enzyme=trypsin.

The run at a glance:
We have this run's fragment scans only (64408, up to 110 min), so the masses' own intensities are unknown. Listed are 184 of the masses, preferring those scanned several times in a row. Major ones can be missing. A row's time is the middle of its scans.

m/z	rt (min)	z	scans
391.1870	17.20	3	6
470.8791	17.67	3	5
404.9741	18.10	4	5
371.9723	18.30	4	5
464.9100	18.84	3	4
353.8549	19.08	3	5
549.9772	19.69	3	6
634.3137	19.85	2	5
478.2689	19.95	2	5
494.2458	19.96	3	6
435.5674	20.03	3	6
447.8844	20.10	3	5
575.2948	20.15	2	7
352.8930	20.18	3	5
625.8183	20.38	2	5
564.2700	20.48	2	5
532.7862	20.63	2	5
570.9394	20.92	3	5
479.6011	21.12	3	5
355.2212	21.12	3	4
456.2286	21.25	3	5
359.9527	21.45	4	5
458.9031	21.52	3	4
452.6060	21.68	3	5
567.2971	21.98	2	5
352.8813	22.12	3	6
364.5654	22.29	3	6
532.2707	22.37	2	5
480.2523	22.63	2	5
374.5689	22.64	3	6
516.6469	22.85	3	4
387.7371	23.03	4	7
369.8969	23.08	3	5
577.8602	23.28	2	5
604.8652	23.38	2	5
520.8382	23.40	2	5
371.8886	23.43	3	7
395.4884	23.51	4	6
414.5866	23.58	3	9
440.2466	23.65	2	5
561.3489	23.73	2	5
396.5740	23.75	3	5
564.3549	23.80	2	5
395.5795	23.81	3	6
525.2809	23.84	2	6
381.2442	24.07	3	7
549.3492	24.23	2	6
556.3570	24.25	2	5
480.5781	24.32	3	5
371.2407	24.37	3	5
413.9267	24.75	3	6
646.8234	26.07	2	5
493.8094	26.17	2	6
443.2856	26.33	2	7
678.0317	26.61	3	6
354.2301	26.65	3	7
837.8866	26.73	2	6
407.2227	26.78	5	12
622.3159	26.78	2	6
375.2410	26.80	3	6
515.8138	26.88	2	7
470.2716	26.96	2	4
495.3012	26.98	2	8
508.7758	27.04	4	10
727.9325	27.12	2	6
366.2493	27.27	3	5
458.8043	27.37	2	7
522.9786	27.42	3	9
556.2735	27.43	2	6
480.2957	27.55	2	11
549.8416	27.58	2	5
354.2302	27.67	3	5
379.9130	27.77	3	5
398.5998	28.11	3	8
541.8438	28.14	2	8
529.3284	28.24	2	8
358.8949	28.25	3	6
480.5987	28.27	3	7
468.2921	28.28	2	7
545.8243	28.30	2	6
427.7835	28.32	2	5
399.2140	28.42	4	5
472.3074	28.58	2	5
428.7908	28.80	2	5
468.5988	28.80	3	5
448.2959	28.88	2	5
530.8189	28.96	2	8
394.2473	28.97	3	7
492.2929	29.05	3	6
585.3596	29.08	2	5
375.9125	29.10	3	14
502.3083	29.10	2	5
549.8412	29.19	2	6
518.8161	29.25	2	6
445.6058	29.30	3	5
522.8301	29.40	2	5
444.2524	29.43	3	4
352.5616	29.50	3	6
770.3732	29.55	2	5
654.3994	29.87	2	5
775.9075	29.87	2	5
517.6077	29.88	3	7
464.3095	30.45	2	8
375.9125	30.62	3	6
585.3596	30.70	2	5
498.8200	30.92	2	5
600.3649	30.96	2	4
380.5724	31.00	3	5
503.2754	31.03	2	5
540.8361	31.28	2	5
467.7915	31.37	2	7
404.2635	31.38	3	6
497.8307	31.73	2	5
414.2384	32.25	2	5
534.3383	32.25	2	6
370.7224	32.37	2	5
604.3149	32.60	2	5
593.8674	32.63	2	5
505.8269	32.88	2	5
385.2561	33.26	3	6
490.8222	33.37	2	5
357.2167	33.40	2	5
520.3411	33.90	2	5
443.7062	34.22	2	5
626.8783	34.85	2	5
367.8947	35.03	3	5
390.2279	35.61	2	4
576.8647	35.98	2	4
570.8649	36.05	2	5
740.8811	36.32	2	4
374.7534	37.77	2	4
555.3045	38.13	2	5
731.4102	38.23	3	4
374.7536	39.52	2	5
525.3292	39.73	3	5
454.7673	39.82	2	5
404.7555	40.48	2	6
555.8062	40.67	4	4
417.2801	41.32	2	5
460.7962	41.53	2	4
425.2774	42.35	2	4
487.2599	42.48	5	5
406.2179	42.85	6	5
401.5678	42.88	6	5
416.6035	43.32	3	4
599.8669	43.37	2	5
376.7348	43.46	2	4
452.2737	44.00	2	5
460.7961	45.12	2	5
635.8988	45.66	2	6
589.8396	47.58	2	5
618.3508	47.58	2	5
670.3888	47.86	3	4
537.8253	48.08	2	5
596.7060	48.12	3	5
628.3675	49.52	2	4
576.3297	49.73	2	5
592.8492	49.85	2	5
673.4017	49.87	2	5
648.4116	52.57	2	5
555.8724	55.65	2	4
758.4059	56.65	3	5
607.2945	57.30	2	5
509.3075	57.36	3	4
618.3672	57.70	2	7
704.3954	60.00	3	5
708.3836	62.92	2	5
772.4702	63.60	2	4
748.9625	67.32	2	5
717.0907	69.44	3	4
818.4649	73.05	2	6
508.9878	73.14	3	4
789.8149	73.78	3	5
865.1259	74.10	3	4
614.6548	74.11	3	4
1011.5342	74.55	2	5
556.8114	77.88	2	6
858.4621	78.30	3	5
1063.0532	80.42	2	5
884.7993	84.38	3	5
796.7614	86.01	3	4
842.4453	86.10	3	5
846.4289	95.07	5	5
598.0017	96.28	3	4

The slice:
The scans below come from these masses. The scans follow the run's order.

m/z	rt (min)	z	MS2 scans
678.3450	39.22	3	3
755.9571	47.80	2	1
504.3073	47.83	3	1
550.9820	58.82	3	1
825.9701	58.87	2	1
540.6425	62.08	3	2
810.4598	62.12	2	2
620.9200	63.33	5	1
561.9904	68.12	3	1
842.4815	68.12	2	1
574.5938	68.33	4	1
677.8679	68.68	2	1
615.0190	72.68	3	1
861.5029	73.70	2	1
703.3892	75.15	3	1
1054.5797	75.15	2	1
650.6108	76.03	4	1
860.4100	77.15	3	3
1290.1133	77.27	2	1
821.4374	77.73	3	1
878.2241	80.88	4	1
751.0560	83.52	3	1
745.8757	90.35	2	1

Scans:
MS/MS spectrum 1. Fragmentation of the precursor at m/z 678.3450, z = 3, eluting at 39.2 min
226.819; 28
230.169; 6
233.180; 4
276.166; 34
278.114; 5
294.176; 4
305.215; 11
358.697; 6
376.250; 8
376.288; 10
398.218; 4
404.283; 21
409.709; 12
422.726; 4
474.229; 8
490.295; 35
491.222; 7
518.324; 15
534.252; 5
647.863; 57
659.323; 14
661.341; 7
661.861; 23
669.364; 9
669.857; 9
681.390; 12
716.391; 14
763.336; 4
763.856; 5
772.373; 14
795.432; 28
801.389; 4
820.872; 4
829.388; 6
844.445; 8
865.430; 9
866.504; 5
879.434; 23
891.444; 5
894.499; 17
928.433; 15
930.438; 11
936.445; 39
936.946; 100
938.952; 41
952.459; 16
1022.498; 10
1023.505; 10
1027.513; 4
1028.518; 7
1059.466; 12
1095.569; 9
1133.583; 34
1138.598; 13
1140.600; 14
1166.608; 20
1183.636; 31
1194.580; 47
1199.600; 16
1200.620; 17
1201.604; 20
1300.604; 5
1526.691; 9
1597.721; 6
Possible peptides:
1. [TMTpro]-ANPEQLEEQREETR (confidence 0.99)
Marked peaks: 276.166 y2, 534.252 y4, 409.709 y6^2, 474.229 y7^2, 659.323 y10^2, 772.373 y12^2, 829.388 y13^2, 376.250 b1, 490.295 b2, 716.391 b4, 844.445 b5, 879.434 b12^2, 801.389 y6-NH3, 1059.466 y8-NH3, 1300.604 y10-NH3, 763.856 y12-NH3^2, 820.872 y13-NH3^2, 305.215 whole tag

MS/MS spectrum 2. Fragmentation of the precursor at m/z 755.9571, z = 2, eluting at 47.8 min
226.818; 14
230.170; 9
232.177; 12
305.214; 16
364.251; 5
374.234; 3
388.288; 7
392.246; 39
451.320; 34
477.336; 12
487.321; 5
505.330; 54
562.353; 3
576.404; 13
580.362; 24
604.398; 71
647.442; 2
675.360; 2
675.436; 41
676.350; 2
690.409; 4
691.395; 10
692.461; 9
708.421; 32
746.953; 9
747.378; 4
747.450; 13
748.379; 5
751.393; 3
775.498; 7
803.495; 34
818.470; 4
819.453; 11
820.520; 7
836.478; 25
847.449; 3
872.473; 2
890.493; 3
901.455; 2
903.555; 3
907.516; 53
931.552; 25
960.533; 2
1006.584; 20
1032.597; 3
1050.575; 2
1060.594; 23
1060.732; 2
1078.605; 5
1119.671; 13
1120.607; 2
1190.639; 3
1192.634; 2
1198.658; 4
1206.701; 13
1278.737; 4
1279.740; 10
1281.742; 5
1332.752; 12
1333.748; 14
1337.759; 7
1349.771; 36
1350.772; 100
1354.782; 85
Possible peptides:
1. [TMTpro]-SLVAQQEK[TMTpro] (confidence 0.99)
Marked peaks: 451.320 y1, 580.362 y2, 708.421 y3, 836.478 y4, 907.516 y5, 1006.584 y6, 1119.671 y7, 392.246 b1, 505.330 b2, 604.398 b3, 675.436 b4, 803.495 b5, 931.552 b6, 1060.594 b7, 562.353 y2-H2O, 690.409 y3-H2O, 691.395 y3-NH3, 818.470 y4-H2O, 819.453 y4-NH3, 890.493 y5-NH3, 487.321 b2-H2O, 364.251 a1, 477.336 a2, 576.404 a3, 647.442 a4, 775.498 a5, 903.555 a6, 1032.597 a7, 746.953 precursor-H2O^2, 747.450 precursor-NH3^2, 305.214 whole tag

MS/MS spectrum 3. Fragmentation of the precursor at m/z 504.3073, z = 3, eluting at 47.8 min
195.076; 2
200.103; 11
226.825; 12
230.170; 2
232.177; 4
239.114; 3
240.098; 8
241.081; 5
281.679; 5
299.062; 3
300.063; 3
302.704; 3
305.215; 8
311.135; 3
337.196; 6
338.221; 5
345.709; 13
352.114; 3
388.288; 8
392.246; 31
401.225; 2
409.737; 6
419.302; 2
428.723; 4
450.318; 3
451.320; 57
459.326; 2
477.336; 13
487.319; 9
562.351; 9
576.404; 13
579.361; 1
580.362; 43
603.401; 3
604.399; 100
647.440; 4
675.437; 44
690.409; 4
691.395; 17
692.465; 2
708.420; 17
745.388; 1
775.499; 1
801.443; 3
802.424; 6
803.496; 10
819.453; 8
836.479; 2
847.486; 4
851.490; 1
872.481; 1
The same neutral mass as scan 2, at another charge and at about the same time. The peaks in common include scan 2's b1, b3, b4, b5, y1, y2, y3 and y4.
Possible peptides:
1. [TMTpro]-SLVAQQEK[TMTpro] (confidence 0.99)
Marked peaks: 451.320 y1, 580.362 y2, 708.420 y3, 836.479 y4, 392.246 b1, 604.399 b3, 675.437 b4, 803.496 b5, 562.351 y2-H2O, 281.679 y2-H2O^2, 690.409 y3-H2O, 691.395 y3-NH3, 345.709 y3-H2O^2, 819.453 y4-NH3, 409.737 y4-H2O^2, 487.319 b2-H2O, 477.336 a2, 576.404 a3, 647.440 a4, 775.499 a5, 200.103 internal AQ, 305.215 whole tag

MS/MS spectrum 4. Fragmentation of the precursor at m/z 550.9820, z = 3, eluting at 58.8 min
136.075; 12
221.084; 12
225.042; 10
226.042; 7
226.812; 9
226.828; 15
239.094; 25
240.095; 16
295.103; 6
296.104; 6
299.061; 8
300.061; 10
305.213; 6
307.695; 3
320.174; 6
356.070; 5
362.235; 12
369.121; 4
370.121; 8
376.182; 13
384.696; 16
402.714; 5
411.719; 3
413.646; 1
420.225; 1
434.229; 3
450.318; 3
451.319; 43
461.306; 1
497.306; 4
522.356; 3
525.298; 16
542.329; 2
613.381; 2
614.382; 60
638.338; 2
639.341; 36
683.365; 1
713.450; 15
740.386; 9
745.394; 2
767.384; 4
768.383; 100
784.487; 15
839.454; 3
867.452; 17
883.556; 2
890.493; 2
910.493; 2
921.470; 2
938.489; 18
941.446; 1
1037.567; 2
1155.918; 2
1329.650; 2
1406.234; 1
Possible peptides:
1. [TMTpro]-GYNEVAVYK[TMTpro] (confidence 0.99)
Marked peaks: 451.319 y1, 614.382 y2, 307.695 y2^2, 713.450 y3, 784.487 y4, 883.556 y5, 362.235 b1, 525.298 b2, 639.341 b3, 768.383 b4, 867.452 b5, 938.489 b6, 921.470 b6-NH3, 497.306 a2, 740.386 a4, 839.454 a5, 910.493 a6, 136.075 imm(Y), 305.213 whole tag

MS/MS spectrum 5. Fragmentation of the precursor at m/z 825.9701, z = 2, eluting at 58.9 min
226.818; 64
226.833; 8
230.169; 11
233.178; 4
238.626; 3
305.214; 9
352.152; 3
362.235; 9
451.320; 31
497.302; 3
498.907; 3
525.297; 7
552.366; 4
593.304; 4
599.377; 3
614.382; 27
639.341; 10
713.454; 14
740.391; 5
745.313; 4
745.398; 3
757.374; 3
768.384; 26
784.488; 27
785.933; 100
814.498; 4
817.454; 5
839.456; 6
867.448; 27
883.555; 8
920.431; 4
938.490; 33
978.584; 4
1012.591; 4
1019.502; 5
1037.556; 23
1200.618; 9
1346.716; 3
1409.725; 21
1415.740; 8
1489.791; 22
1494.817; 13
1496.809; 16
Same neutral mass as scan 4, at another charge and at about the same time. Shared peaks include that scan's b4, b5, b6, y1, y2, y3, y4 and y5.
Possible peptides:
1. [TMTpro]-GYNEVAVYK[TMTpro] (confidence 0.99)
Marked peaks: 451.320 y1, 614.382 y2, 713.454 y3, 784.488 y4, 883.555 y5, 1012.591 y6, 362.235 b1, 525.297 b2, 639.341 b3, 768.384 b4, 867.448 b5, 938.490 b6, 1037.556 b7, 1200.618 b8, 497.302 a2, 740.391 a4, 839.456 a5, 817.454 precursor-NH3^2, 305.214 whole tag

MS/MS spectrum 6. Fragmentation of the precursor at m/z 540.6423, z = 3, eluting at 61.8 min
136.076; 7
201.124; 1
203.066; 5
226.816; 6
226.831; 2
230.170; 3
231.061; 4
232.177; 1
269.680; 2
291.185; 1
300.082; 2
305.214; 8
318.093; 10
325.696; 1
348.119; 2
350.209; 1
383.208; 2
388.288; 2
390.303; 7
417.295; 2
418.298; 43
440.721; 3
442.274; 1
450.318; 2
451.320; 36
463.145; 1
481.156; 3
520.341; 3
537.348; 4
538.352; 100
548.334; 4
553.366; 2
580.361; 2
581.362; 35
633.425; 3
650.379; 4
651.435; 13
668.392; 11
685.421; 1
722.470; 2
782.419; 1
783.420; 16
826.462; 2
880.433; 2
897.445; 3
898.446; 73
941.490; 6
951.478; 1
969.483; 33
Possible peptides:
1. [TMTpro]-LYSDDALSK[TMTpro] (confidence 0.99)
Marked peaks: 451.320 y1, 538.352 y2, 269.680 y2^2, 651.435 y3, 722.470 y4, 418.298 b1, 581.362 b2, 668.392 b3, 783.420 b4, 898.446 b5, 969.483 b6, 520.341 y2-H2O, 633.425 y3-H2O, 650.379 b3-H2O, 880.433 b5-H2O, 951.478 b6-H2O, 390.303 a1, 553.366 a2, 941.490 a6, 201.124 internal LS, 203.066 internal SD, 231.061 internal DD, 300.082 internal SDD-H2O, 318.093 internal SDD, 481.156 internal YSDD, 136.076 imm(Y), 305.214 whole tag

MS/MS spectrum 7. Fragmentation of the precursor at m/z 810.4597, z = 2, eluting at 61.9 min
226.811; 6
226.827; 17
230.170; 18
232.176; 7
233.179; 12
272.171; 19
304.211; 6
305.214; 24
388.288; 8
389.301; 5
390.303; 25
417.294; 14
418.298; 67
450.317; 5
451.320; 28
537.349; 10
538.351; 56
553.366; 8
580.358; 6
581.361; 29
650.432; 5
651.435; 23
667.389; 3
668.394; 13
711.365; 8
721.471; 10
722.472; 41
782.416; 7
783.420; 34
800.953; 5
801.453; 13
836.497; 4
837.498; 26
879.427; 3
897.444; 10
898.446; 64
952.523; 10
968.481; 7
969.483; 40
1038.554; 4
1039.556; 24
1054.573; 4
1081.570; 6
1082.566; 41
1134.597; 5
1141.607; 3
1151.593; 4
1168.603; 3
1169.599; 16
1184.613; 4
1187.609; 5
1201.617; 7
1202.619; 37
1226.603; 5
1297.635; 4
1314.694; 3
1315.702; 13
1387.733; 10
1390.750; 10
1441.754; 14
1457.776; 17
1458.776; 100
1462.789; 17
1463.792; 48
The same neutral mass as scan 6, in a different charge state and at about the same time. The peaks in common include scan 6's b3, b4, b5, b6, y1, y2, y3 and y4.
Possible peptides:
1. [TMTpro]-LYSDDALSK[TMTpro] (confidence 0.99)
Marked peaks: 451.320 y1, 538.351 y2, 651.435 y3, 722.472 y4, 837.498 y5, 952.523 y6, 1039.556 y7, 1202.619 y8, 418.298 b1, 581.361 b2, 668.394 b3, 783.420 b4, 898.446 b5, 969.483 b6, 1082.566 b7, 1169.599 b8, 1184.613 y8-H2O, 1151.593 b8-H2O, 390.303 a1, 553.366 a2, 1054.573 a7, 1141.607 a8, 801.453 precursor-H2O^2, 305.214 whole tag

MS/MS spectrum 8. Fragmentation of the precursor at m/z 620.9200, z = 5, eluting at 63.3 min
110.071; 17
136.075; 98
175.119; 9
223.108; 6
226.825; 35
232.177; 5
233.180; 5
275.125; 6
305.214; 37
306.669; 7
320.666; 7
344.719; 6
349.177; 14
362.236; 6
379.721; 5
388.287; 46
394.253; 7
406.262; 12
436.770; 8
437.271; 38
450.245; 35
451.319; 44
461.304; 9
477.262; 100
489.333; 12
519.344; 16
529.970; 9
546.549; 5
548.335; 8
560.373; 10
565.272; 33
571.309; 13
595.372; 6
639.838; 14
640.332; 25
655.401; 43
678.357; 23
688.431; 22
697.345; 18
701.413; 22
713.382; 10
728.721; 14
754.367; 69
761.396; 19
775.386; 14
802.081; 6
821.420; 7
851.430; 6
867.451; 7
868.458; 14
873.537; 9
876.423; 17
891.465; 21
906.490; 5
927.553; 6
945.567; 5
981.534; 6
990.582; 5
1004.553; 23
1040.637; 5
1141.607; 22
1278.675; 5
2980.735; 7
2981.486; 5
Possible peptides:
1. [TMTpro]-GDYGGYK[TMTpro]DDSGVHHLNVLDFQR (confidence 0.99)
Marked peaks: 175.119 y1, 450.245 y3, 565.272 y4, 678.357 y5, 891.465 y7, 1004.553 y8, 1141.607 y9, 571.309 y9^2, 1278.675 y10, 639.838 y10^2, 761.396 y13^2, 876.423 y15^2, 728.721 y16^3, 802.081 y18^3, 362.236 b1, 477.262 b2, 640.332 b3, 697.345 b4, 754.367 b5, 775.386 b16^3, 275.125 internal HH, 548.335 internal K[TMTpro]D, 110.071 imm(H), 136.075 imm(Y), 305.214 whole tag

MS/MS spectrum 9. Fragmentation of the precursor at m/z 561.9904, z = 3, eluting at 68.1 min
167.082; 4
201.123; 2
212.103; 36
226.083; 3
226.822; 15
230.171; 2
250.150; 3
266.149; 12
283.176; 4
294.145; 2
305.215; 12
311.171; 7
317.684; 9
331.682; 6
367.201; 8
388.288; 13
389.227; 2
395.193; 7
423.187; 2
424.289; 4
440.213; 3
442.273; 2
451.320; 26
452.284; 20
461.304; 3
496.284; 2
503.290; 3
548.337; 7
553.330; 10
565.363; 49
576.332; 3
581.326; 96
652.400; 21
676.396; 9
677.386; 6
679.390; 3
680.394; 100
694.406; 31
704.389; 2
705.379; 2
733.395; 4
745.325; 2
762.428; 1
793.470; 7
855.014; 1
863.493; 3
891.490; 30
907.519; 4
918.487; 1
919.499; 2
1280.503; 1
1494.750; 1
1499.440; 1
Possible peptides:
1. [TMTpro]-FEVPNVENK[TMTpro] (confidence 0.99)
Marked peaks: 451.320 y1, 565.363 y2, 694.406 y3, 793.470 y4, 907.519 y5, 452.284 b1, 581.326 b2, 680.394 b3, 891.490 b5, 548.337 y2-NH3, 676.396 y3-H2O, 424.289 a1, 553.330 a2, 652.400 a3, 863.493 a5, 212.103 internal PN, 311.171 internal VPN, 440.213 internal EVPN, 305.215 whole tag

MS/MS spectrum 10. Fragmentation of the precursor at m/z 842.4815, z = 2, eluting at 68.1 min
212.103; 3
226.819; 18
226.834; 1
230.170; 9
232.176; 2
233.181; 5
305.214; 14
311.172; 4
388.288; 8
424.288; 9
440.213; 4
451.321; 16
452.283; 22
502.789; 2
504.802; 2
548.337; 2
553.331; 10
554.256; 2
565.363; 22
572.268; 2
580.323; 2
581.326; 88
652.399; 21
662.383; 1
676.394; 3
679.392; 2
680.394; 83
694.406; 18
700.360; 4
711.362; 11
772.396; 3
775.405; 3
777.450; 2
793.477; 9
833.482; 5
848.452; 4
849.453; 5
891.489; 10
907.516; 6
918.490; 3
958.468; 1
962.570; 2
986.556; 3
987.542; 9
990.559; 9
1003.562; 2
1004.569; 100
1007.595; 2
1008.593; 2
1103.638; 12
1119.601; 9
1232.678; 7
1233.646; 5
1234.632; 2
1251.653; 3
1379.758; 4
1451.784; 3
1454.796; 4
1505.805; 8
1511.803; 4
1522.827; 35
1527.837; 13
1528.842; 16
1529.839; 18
Same neutral mass as scan 9, at another charge and at about the same time. Recurring here: that scan's b2, b3, b5, y1, y2, y3, y4 and y5.
Possible peptides:
1. [TMTpro]-FEVPNVENK[TMTpro] (confidence 0.99)
Marked peaks: 451.321 y1, 565.363 y2, 694.406 y3, 793.477 y4, 907.516 y5, 1004.569 y6, 502.789 y6^2, 1103.638 y7, 1232.678 y8, 452.283 b1, 581.326 b2, 680.394 b3, 777.450 b4, 891.489 b5, 990.559 b6, 1119.601 b7, 1233.646 b8, 548.337 y2-NH3, 676.394 y3-H2O, 986.556 y6-H2O, 987.542 y6-NH3, 662.383 b3-H2O, 424.288 a1, 553.331 a2, 652.399 a3, 833.482 precursor-H2O^2, 212.103 internal PN, 311.172 internal VPN, 440.213 internal EVPN, 554.256 internal PNVEN, 305.214 whole tag

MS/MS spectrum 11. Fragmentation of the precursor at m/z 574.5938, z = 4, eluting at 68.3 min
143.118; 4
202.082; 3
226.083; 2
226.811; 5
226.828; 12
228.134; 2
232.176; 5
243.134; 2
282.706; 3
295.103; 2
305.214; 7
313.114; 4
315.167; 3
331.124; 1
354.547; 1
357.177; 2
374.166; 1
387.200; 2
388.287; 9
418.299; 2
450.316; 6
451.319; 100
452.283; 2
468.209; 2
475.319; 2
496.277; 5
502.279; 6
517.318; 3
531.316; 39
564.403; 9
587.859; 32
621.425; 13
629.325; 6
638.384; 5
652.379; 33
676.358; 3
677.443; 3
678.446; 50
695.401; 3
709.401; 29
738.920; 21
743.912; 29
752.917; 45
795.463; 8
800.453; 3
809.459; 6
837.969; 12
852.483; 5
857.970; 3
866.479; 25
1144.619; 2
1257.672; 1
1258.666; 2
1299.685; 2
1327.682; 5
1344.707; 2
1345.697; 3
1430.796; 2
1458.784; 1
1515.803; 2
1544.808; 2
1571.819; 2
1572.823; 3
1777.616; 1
Possible peptides:
1. TRELEK[TMTpro]LENSLGGIK[TMTpro] (confidence 0.99)
Marked peaks: 451.319 y1, 564.403 y2, 282.706 y2^2, 621.425 y3, 678.446 y4, 387.200 b3, 629.325 b5, 315.167 b5^2, 531.316 b6^2, 354.547 b6^3, 587.859 b7^2, 652.379 b8^2, 709.401 b9^2, 752.917 b10^2, 502.279 b10^3, 809.459 b11^2, 837.969 b12^2, 866.479 b13^2, 743.912 b10-H2O^2, 800.453 b11-H2O^2, 857.970 b13-NH3^2, 202.082 internal NS, 228.134 internal LGG, 243.134 internal EL, 313.114 internal ENS-H2O, 331.124 internal ENS, 357.177 internal LEN, 305.214 whole tag

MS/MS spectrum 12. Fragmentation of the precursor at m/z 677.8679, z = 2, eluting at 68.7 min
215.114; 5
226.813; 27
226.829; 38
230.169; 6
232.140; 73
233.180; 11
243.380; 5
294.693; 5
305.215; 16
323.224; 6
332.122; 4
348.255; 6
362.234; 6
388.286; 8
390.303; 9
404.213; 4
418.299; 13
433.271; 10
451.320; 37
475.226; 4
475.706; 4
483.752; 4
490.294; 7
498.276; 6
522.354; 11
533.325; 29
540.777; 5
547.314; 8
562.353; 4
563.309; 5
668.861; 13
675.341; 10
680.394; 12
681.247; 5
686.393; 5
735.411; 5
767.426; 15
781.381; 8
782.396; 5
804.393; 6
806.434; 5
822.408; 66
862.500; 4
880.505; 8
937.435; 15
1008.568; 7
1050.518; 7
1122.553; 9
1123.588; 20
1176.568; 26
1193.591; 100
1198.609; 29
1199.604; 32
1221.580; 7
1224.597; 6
Possible peptides:
1. [TMTpro]-LDFSLQDGR (confidence 0.99)
Marked peaks: 232.140 y2, 475.226 y4, 675.341 y6, 822.408 y7, 937.435 y8, 418.299 b1, 533.325 b2, 680.394 b3, 767.426 b4, 880.505 b5, 1008.568 b6, 1123.588 b7, 215.114 y2-NH3, 804.393 y7-H2O, 862.500 b5-H2O, 390.303 a1, 668.861 precursor-H2O^2, 305.215 whole tag

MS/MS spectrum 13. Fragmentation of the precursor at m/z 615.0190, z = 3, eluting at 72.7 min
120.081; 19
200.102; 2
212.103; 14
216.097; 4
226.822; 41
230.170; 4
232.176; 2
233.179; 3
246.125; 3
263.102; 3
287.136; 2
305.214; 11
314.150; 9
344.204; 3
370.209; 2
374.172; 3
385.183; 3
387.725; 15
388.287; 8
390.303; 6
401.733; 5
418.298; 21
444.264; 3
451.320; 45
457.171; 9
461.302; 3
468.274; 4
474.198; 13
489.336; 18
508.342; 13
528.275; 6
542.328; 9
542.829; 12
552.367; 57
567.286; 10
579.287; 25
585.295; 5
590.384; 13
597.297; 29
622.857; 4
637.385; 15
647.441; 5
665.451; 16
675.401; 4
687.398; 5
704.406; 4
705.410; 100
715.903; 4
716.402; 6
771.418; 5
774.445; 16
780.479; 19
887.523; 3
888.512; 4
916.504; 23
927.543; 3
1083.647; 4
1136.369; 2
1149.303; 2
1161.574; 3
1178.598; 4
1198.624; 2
Possible peptides:
1. [TMTpro]-LATDPNFDLTK[TMTpro] (confidence 0.99)
Marked peaks: 451.320 y1, 552.367 y2, 665.451 y3, 780.479 y4, 927.543 y5, 418.298 b1, 489.336 b2, 590.384 b3, 705.410 b4, 916.504 b6, 1178.598 b8, 647.441 y3-H2O, 687.398 b4-H2O, 1161.574 b8-NH3, 390.303 a1, 888.512 a6, 212.103 internal PN, 263.102 internal FD, 474.198 internal DPNF, 120.081 imm(F), 305.214 whole tag

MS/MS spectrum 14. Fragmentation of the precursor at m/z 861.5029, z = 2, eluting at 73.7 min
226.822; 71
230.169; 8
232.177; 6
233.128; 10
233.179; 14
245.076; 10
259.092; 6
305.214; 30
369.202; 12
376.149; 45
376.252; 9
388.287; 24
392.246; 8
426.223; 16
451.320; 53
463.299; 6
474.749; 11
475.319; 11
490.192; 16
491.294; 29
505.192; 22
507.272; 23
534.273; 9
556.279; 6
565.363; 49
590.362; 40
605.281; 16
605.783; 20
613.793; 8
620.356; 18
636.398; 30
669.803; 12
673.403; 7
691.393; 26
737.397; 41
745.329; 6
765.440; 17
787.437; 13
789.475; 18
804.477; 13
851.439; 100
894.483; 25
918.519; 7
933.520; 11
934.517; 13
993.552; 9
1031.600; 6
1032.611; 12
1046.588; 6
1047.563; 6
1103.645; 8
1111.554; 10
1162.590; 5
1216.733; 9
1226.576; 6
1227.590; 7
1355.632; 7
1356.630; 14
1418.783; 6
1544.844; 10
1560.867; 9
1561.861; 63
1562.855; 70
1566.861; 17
Possible peptides:
1. [TMTpro]-SDLALELD[Dehydrated]GAK[TMTpro] (confidence 0.85)
Marked peaks: 451.320 y1, 789.475 y5, 918.519 y6, 1031.600 y7, 392.246 b1, 507.272 b2, 620.356 b3, 691.393 b4, 804.477 b5, 933.520 b6, 305.214 whole tag, 934.517 b6 isotope

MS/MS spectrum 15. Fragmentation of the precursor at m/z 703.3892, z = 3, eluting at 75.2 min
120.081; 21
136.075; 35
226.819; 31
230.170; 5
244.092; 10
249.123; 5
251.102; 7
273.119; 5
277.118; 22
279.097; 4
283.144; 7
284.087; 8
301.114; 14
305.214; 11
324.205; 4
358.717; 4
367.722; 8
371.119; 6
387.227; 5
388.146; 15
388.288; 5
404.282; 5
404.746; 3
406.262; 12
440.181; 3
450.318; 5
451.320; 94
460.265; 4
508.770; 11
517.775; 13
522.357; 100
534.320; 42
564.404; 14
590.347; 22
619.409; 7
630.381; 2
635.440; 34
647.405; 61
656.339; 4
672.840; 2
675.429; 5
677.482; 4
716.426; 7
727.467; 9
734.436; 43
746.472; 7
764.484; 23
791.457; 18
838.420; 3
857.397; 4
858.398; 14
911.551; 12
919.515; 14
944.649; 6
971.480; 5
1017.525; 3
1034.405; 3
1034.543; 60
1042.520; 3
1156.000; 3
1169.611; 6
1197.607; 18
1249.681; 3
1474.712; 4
Possible peptides:
1. [TMTpro]-TQLSGQDYFELAK[TMTpro] (confidence 0.99)
Marked peaks: 451.320 y1, 522.357 y2, 635.440 y3, 764.484 y4, 911.551 y5, 406.262 b1, 534.320 b2, 647.405 b3, 734.436 b4, 791.457 b5, 919.515 b6, 1034.543 b7, 1197.607 b8, 746.472 y4-H2O, 630.381 b3-NH3, 716.426 b4-H2O, 1017.525 b7-NH3, 619.409 a3, 1169.611 a8, 244.092 internal QD, 249.123 internal FE-CO, 251.102 internal DY-CO, 273.119 internal SGQ, 277.118 internal FE, 279.097 internal DY, 301.114 internal GQD, 388.146 internal SGQD, 440.181 internal YFE, 120.081 imm(F), 136.075 imm(Y), 305.214 whole tag

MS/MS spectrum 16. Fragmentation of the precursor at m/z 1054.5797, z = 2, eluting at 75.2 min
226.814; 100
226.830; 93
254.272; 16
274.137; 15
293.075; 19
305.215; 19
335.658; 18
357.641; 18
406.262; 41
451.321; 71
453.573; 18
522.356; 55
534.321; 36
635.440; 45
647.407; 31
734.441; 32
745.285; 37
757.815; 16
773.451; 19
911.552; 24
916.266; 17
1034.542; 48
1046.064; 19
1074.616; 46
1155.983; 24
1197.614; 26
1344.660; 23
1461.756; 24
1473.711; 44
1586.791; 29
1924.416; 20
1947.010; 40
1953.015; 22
Same neutral mass as scan 15, in a different charge state and at about the same time. The peaks in common include scan 15's b3, b4, b7, b8, y1, y2, y3 and y5.
Possible peptides:
1. [TMTpro]-TQLSGQDYFELAK[TMTpro] (confidence 0.99)
Marked peaks: 451.321 y1, 522.356 y2, 635.440 y3, 911.552 y5, 1074.616 y6, 1461.756 y10, 406.262 b1, 534.321 b2, 647.407 b3, 734.441 b4, 1034.542 b7, 1197.614 b8, 1344.660 b9, 1473.711 b10, 1586.791 b11, 773.451 b5-H2O, 1046.064 precursor-NH3^2, 305.215 whole tag

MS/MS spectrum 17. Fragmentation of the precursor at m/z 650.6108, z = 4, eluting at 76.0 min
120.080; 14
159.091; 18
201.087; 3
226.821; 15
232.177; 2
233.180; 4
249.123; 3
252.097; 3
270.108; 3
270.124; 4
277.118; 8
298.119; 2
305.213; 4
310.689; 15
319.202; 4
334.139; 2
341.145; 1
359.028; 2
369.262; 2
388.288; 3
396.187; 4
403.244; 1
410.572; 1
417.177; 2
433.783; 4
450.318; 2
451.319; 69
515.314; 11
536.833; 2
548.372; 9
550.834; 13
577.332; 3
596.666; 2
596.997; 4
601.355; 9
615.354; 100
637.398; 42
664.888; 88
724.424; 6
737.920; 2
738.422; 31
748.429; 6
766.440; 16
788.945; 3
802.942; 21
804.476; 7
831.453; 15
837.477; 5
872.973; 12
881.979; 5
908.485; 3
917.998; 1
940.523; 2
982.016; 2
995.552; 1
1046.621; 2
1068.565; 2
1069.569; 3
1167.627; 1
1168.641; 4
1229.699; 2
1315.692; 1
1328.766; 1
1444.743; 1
Possible peptides:
1. [TMTpro]-K[TMTpro]EYAEVFEGTAEWK[TMTpro] (confidence 0.99)
Marked peaks: 451.319 y1, 637.398 y2, 319.202 y2^2, 766.440 y3, 837.477 y4, 995.552 y6, 369.262 b1^2, 433.783 b2^2, 515.314 b3^2, 550.834 b4^2, 1229.699 b5, 615.354 b5^2, 1328.766 b6, 664.888 b6^2, 738.422 b7^2, 802.942 b8^2, 831.453 b9^2, 881.979 b10^2, 982.016 b12^2, 310.689 y2-NH3^2, 748.429 y3-H2O, 872.973 b10-H2O^2, 908.485 b11-H2O^2, 201.087 internal AE, 249.123 internal FE-CO, 277.118 internal FE, 334.139 internal FEG, 120.080 imm(F), 159.091 imm(W), 305.213 whole tag

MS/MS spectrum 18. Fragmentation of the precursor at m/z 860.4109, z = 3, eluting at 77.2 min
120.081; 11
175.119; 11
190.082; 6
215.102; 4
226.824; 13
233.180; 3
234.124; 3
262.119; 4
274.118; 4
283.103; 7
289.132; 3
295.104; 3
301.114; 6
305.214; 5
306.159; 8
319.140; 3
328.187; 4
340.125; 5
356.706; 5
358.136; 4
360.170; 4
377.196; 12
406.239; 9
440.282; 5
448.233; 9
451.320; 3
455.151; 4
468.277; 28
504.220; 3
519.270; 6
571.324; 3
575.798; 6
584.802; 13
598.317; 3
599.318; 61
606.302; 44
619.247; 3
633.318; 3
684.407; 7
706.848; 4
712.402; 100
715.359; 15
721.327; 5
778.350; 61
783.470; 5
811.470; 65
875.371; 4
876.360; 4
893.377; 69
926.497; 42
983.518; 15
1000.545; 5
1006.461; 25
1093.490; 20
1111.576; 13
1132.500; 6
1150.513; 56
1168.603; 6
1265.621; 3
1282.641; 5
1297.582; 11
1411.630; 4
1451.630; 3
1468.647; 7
Possible peptides:
1. [TMTpro]-YMLVDGQGNFGSIDGDSAAAMR (confidence 0.99)
Marked peaks: 175.119 y1, 306.159 y2, 377.196 y3, 448.233 y4, 519.270 y5, 606.302 y6, 721.327 y7, 778.350 y8, 893.377 y9, 1006.461 y10, 1093.490 y11, 1150.513 y12, 1297.582 y13, 1411.630 y14, 1468.647 y15, 468.277 b1, 599.318 b2, 712.402 b3, 811.470 b4, 926.497 b5, 983.518 b6, 1111.576 b7, 1168.603 b8, 1282.641 b9, 289.132 y2-NH3, 360.170 y3-NH3, 875.371 y9-H2O, 1132.500 y12-H2O, 1451.630 y15-NH3, 1265.621 b9-NH3, 440.282 a1, 571.324 a2, 684.407 a3, 783.470 a4, 215.102 internal VD, 234.124 internal NF-CO, 262.119 internal NF, 301.114 internal DGQ, 319.140 internal GNF, 328.187 internal LVD, 358.136 internal DGQG, 120.081 imm(F), 305.214 whole tag

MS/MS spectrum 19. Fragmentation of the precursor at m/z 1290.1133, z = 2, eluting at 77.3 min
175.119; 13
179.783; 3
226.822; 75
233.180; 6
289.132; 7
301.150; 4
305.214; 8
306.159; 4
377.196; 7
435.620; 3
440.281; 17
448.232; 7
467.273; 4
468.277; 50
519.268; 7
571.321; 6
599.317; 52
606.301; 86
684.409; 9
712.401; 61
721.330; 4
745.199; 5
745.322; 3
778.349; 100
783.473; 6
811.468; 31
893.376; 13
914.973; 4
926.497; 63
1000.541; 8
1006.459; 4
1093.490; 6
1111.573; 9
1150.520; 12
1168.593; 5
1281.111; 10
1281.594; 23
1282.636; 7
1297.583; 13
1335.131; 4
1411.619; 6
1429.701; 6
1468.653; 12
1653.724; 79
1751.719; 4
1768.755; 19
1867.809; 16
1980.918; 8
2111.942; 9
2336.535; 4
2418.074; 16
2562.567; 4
Same neutral mass as scan 18, at another charge and at about the same time. The peaks in common include scan 18's y8, y9, y10, y11, y12, y13, y14 and y15.
Possible peptides:
1. [TMTpro]-YMLVDGQGNFGSIDGDSAAAMR (confidence 0.99)
Marked peaks: 175.119 y1, 306.159 y2, 377.196 y3, 448.232 y4, 519.268 y5, 606.301 y6, 721.330 y7, 778.349 y8, 893.376 y9, 1006.459 y10, 1093.490 y11, 1150.520 y12, 1297.583 y13, 1411.619 y14, 1468.653 y15, 1653.724 y17, 1768.755 y18, 1867.809 y19, 1980.918 y20, 2111.942 y21, 468.277 b1, 599.317 b2, 712.401 b3, 811.468 b4, 926.497 b5, 1111.573 b7, 1168.593 b8, 1282.636 b9, 1429.701 b10, 289.132 y2-NH3, 1751.719 y18-NH3, 440.281 a1, 571.321 a2, 684.409 a3, 783.473 a4, 1281.111 precursor-H2O^2, 1281.594 precursor-NH3^2, 301.150 internal SAAA, 305.214 whole tag

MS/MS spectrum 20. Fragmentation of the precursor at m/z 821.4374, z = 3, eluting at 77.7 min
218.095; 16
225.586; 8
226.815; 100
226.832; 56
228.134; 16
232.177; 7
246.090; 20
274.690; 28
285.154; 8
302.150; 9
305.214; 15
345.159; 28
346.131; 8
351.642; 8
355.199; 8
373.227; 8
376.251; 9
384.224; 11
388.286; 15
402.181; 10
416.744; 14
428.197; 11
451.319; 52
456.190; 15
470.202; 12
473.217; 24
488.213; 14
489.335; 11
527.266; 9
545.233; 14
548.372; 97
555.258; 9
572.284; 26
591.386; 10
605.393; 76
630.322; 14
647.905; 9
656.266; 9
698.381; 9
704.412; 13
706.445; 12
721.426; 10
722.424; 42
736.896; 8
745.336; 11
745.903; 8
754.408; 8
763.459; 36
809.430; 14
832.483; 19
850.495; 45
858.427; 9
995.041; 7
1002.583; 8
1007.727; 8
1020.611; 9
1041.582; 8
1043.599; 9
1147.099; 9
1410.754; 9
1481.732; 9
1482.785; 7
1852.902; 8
Possible peptides:
1. NMVGAVVGVQPFGGEGLSGTGPK[TMTpro] (confidence 0.99)
Marked peaks: 451.319 y1, 548.372 y2, 274.690 y2^2, 605.393 y3, 706.445 y4, 763.459 y5, 850.495 y6, 1410.754 y12, 754.408 y13^2, 246.090 b2, 345.159 b3, 402.181 b4, 473.217 b5, 572.284 b6, 373.227 y5-H2O^2, 832.483 y6-H2O, 416.744 y6-H2O^2, 1002.583 y8-H2O, 456.190 b5-NH3, 555.258 b6-NH3, 809.430 b9-H2O, 1481.732 b16-H2O, 218.095 a2, 228.134 internal VQ, 285.154 internal GVQ, 302.150 internal PFG, 384.224 internal VGVQ, 488.213 internal PFGGE, 545.233 internal PFGGEG, 305.214 whole tag

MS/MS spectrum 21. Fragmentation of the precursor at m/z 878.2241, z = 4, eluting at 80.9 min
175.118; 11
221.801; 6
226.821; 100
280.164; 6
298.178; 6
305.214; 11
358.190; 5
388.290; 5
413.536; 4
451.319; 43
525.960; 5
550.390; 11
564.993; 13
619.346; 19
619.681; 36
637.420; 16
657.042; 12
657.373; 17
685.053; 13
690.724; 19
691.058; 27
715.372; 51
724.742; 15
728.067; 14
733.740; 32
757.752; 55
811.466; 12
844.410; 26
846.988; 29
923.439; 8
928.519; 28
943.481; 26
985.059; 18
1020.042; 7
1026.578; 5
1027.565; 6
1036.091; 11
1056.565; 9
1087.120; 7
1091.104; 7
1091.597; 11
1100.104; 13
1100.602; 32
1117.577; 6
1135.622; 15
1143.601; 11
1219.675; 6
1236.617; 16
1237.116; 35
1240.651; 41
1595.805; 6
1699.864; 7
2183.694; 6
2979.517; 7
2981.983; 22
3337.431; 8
Possible peptides:
1. [TMTpro]-RAWDK[TMTpro]NELAYITEAPSLVEPENVTR (confidence 0.99)
Marked peaks: 175.118 y1, 715.372 y6, 358.190 y6^2, 844.410 y7, 943.481 y8, 1056.565 y9, 1143.601 y10, 1240.651 y11, 811.466 b8^2, 846.988 b9^2, 564.993 b9^3, 928.519 b10^2, 619.346 b10^3, 985.059 b11^2, 657.042 b11^3, 690.724 b12^3, 1100.104 b13^2, 733.740 b13^3, 1135.622 b14^2, 1026.578 b12-H2O^2, 1091.104 b13-H2O^2, 1091.597 b13-NH3^2, 280.164 internal PSL-H2O, 298.178 internal PSL, 305.214 whole tag, 619.681 b10^3 isotope, 657.373 b11^3 isotope, 691.058 b12^3 isotope, 1100.602 b13^2 isotope

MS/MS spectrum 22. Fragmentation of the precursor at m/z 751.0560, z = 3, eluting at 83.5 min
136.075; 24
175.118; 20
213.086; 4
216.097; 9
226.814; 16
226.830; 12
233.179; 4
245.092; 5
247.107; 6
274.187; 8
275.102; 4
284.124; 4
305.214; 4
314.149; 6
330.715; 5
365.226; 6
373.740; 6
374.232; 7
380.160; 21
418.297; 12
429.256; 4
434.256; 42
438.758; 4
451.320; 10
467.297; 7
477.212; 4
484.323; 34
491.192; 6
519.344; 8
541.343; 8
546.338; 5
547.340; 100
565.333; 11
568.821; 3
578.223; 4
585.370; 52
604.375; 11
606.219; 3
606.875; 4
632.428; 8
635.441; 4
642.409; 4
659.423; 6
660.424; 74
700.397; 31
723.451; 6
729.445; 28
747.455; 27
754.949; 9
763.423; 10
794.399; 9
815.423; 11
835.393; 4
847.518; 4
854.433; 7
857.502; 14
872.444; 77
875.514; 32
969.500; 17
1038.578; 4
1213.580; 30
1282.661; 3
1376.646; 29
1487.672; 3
Possible peptides:
1. [TMTpro]-ELLSQYD[Dehydrated]FPGDDTPIVR (confidence 0.90)
Marked peaks: 175.118 y1, 274.187 y2, 484.323 y4, 585.370 y5, 700.397 y6, 815.423 y7, 872.444 y8, 969.500 y9, 1213.580 y11, 1376.646 y12, 434.256 b1, 547.340 b2, 660.424 b3, 747.455 b4, 875.514 b5, 1038.578 b6, 1282.661 b8, 467.297 y4-NH3, 854.433 y8-H2O, 1487.672 y13-NH3, 642.409 b3-H2O, 729.445 b4-H2O, 857.502 b5-H2O, 519.344 a2, 632.428 a3, 847.518 a5, 216.097 internal SQ, 245.092 internal D[Dehydrated]F, 136.075 imm(Y), 305.214 whole tag

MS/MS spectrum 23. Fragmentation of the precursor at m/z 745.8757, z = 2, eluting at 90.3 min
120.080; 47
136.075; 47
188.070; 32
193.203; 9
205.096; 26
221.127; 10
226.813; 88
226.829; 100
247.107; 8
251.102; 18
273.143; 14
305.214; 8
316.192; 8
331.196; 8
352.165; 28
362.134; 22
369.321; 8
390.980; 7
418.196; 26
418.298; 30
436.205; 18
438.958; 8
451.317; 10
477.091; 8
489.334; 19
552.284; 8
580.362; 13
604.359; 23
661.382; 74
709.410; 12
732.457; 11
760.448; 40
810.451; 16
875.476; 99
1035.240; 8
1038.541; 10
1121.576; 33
Possible peptides:
1. [TMTpro]-LADGVDYTFW (confidence 0.99)
Marked peaks: 205.096 y1, 352.165 y2, 418.298 b1, 489.334 b2, 604.359 b3, 661.382 b4, 760.448 b5, 875.476 b6, 1038.541 b7, 1121.576 b8-H2O, 732.457 a5, 120.080 imm(F), 136.075 imm(Y), 305.214 whole tag

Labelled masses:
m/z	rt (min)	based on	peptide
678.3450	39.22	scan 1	[TMTpro]-ANPEQLEEQREETR
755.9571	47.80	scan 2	[TMTpro]-SLVAQQEK[TMTpro]
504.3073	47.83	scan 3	[TMTpro]-SLVAQQEK[TMTpro]
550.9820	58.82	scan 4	[TMTpro]-GYNEVAVYK[TMTpro]
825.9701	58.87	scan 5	[TMTpro]-GYNEVAVYK[TMTpro]
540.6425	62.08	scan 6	[TMTpro]-LYSDDALSK[TMTpro]
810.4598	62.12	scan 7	[TMTpro]-LYSDDALSK[TMTpro]
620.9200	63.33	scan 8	[TMTpro]-GDYGGYK[TMTpro]DDSGVHHLNVLDFQR
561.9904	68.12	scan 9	[TMTpro]-FEVPNVENK[TMTpro]
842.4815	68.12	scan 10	[TMTpro]-FEVPNVENK[TMTpro]
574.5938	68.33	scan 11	TRELEK[TMTpro]LENSLGGIK[TMTpro]
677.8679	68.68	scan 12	[TMTpro]-LDFSLQDGR
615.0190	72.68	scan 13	[TMTpro]-LATDPNFDLTK[TMTpro]
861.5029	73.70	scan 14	[TMTpro]-SDLALELD[Dehydrated]GAK[TMTpro]
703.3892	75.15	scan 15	[TMTpro]-TQLSGQDYFELAK[TMTpro]
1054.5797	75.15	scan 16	[TMTpro]-TQLSGQDYFELAK[TMTpro]
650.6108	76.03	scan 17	[TMTpro]-K[TMTpro]EYAEVFEGTAEWK[TMTpro]
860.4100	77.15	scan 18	[TMTpro]-YMLVDGQGNFGSIDGDSAAAMR
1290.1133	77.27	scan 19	[TMTpro]-YMLVDGQGNFGSIDGDSAAAMR
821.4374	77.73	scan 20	NMVGAVVGVQPFGGEGLSGTGPK[TMTpro]
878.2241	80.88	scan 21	[TMTpro]-RAWDK[TMTpro]NELAYITEAPSLVEPENVTR
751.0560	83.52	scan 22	[TMTpro]-ELLSQYD[Dehydrated]FPGDDTPIVR
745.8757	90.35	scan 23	[TMTpro]-LADGVDYTFW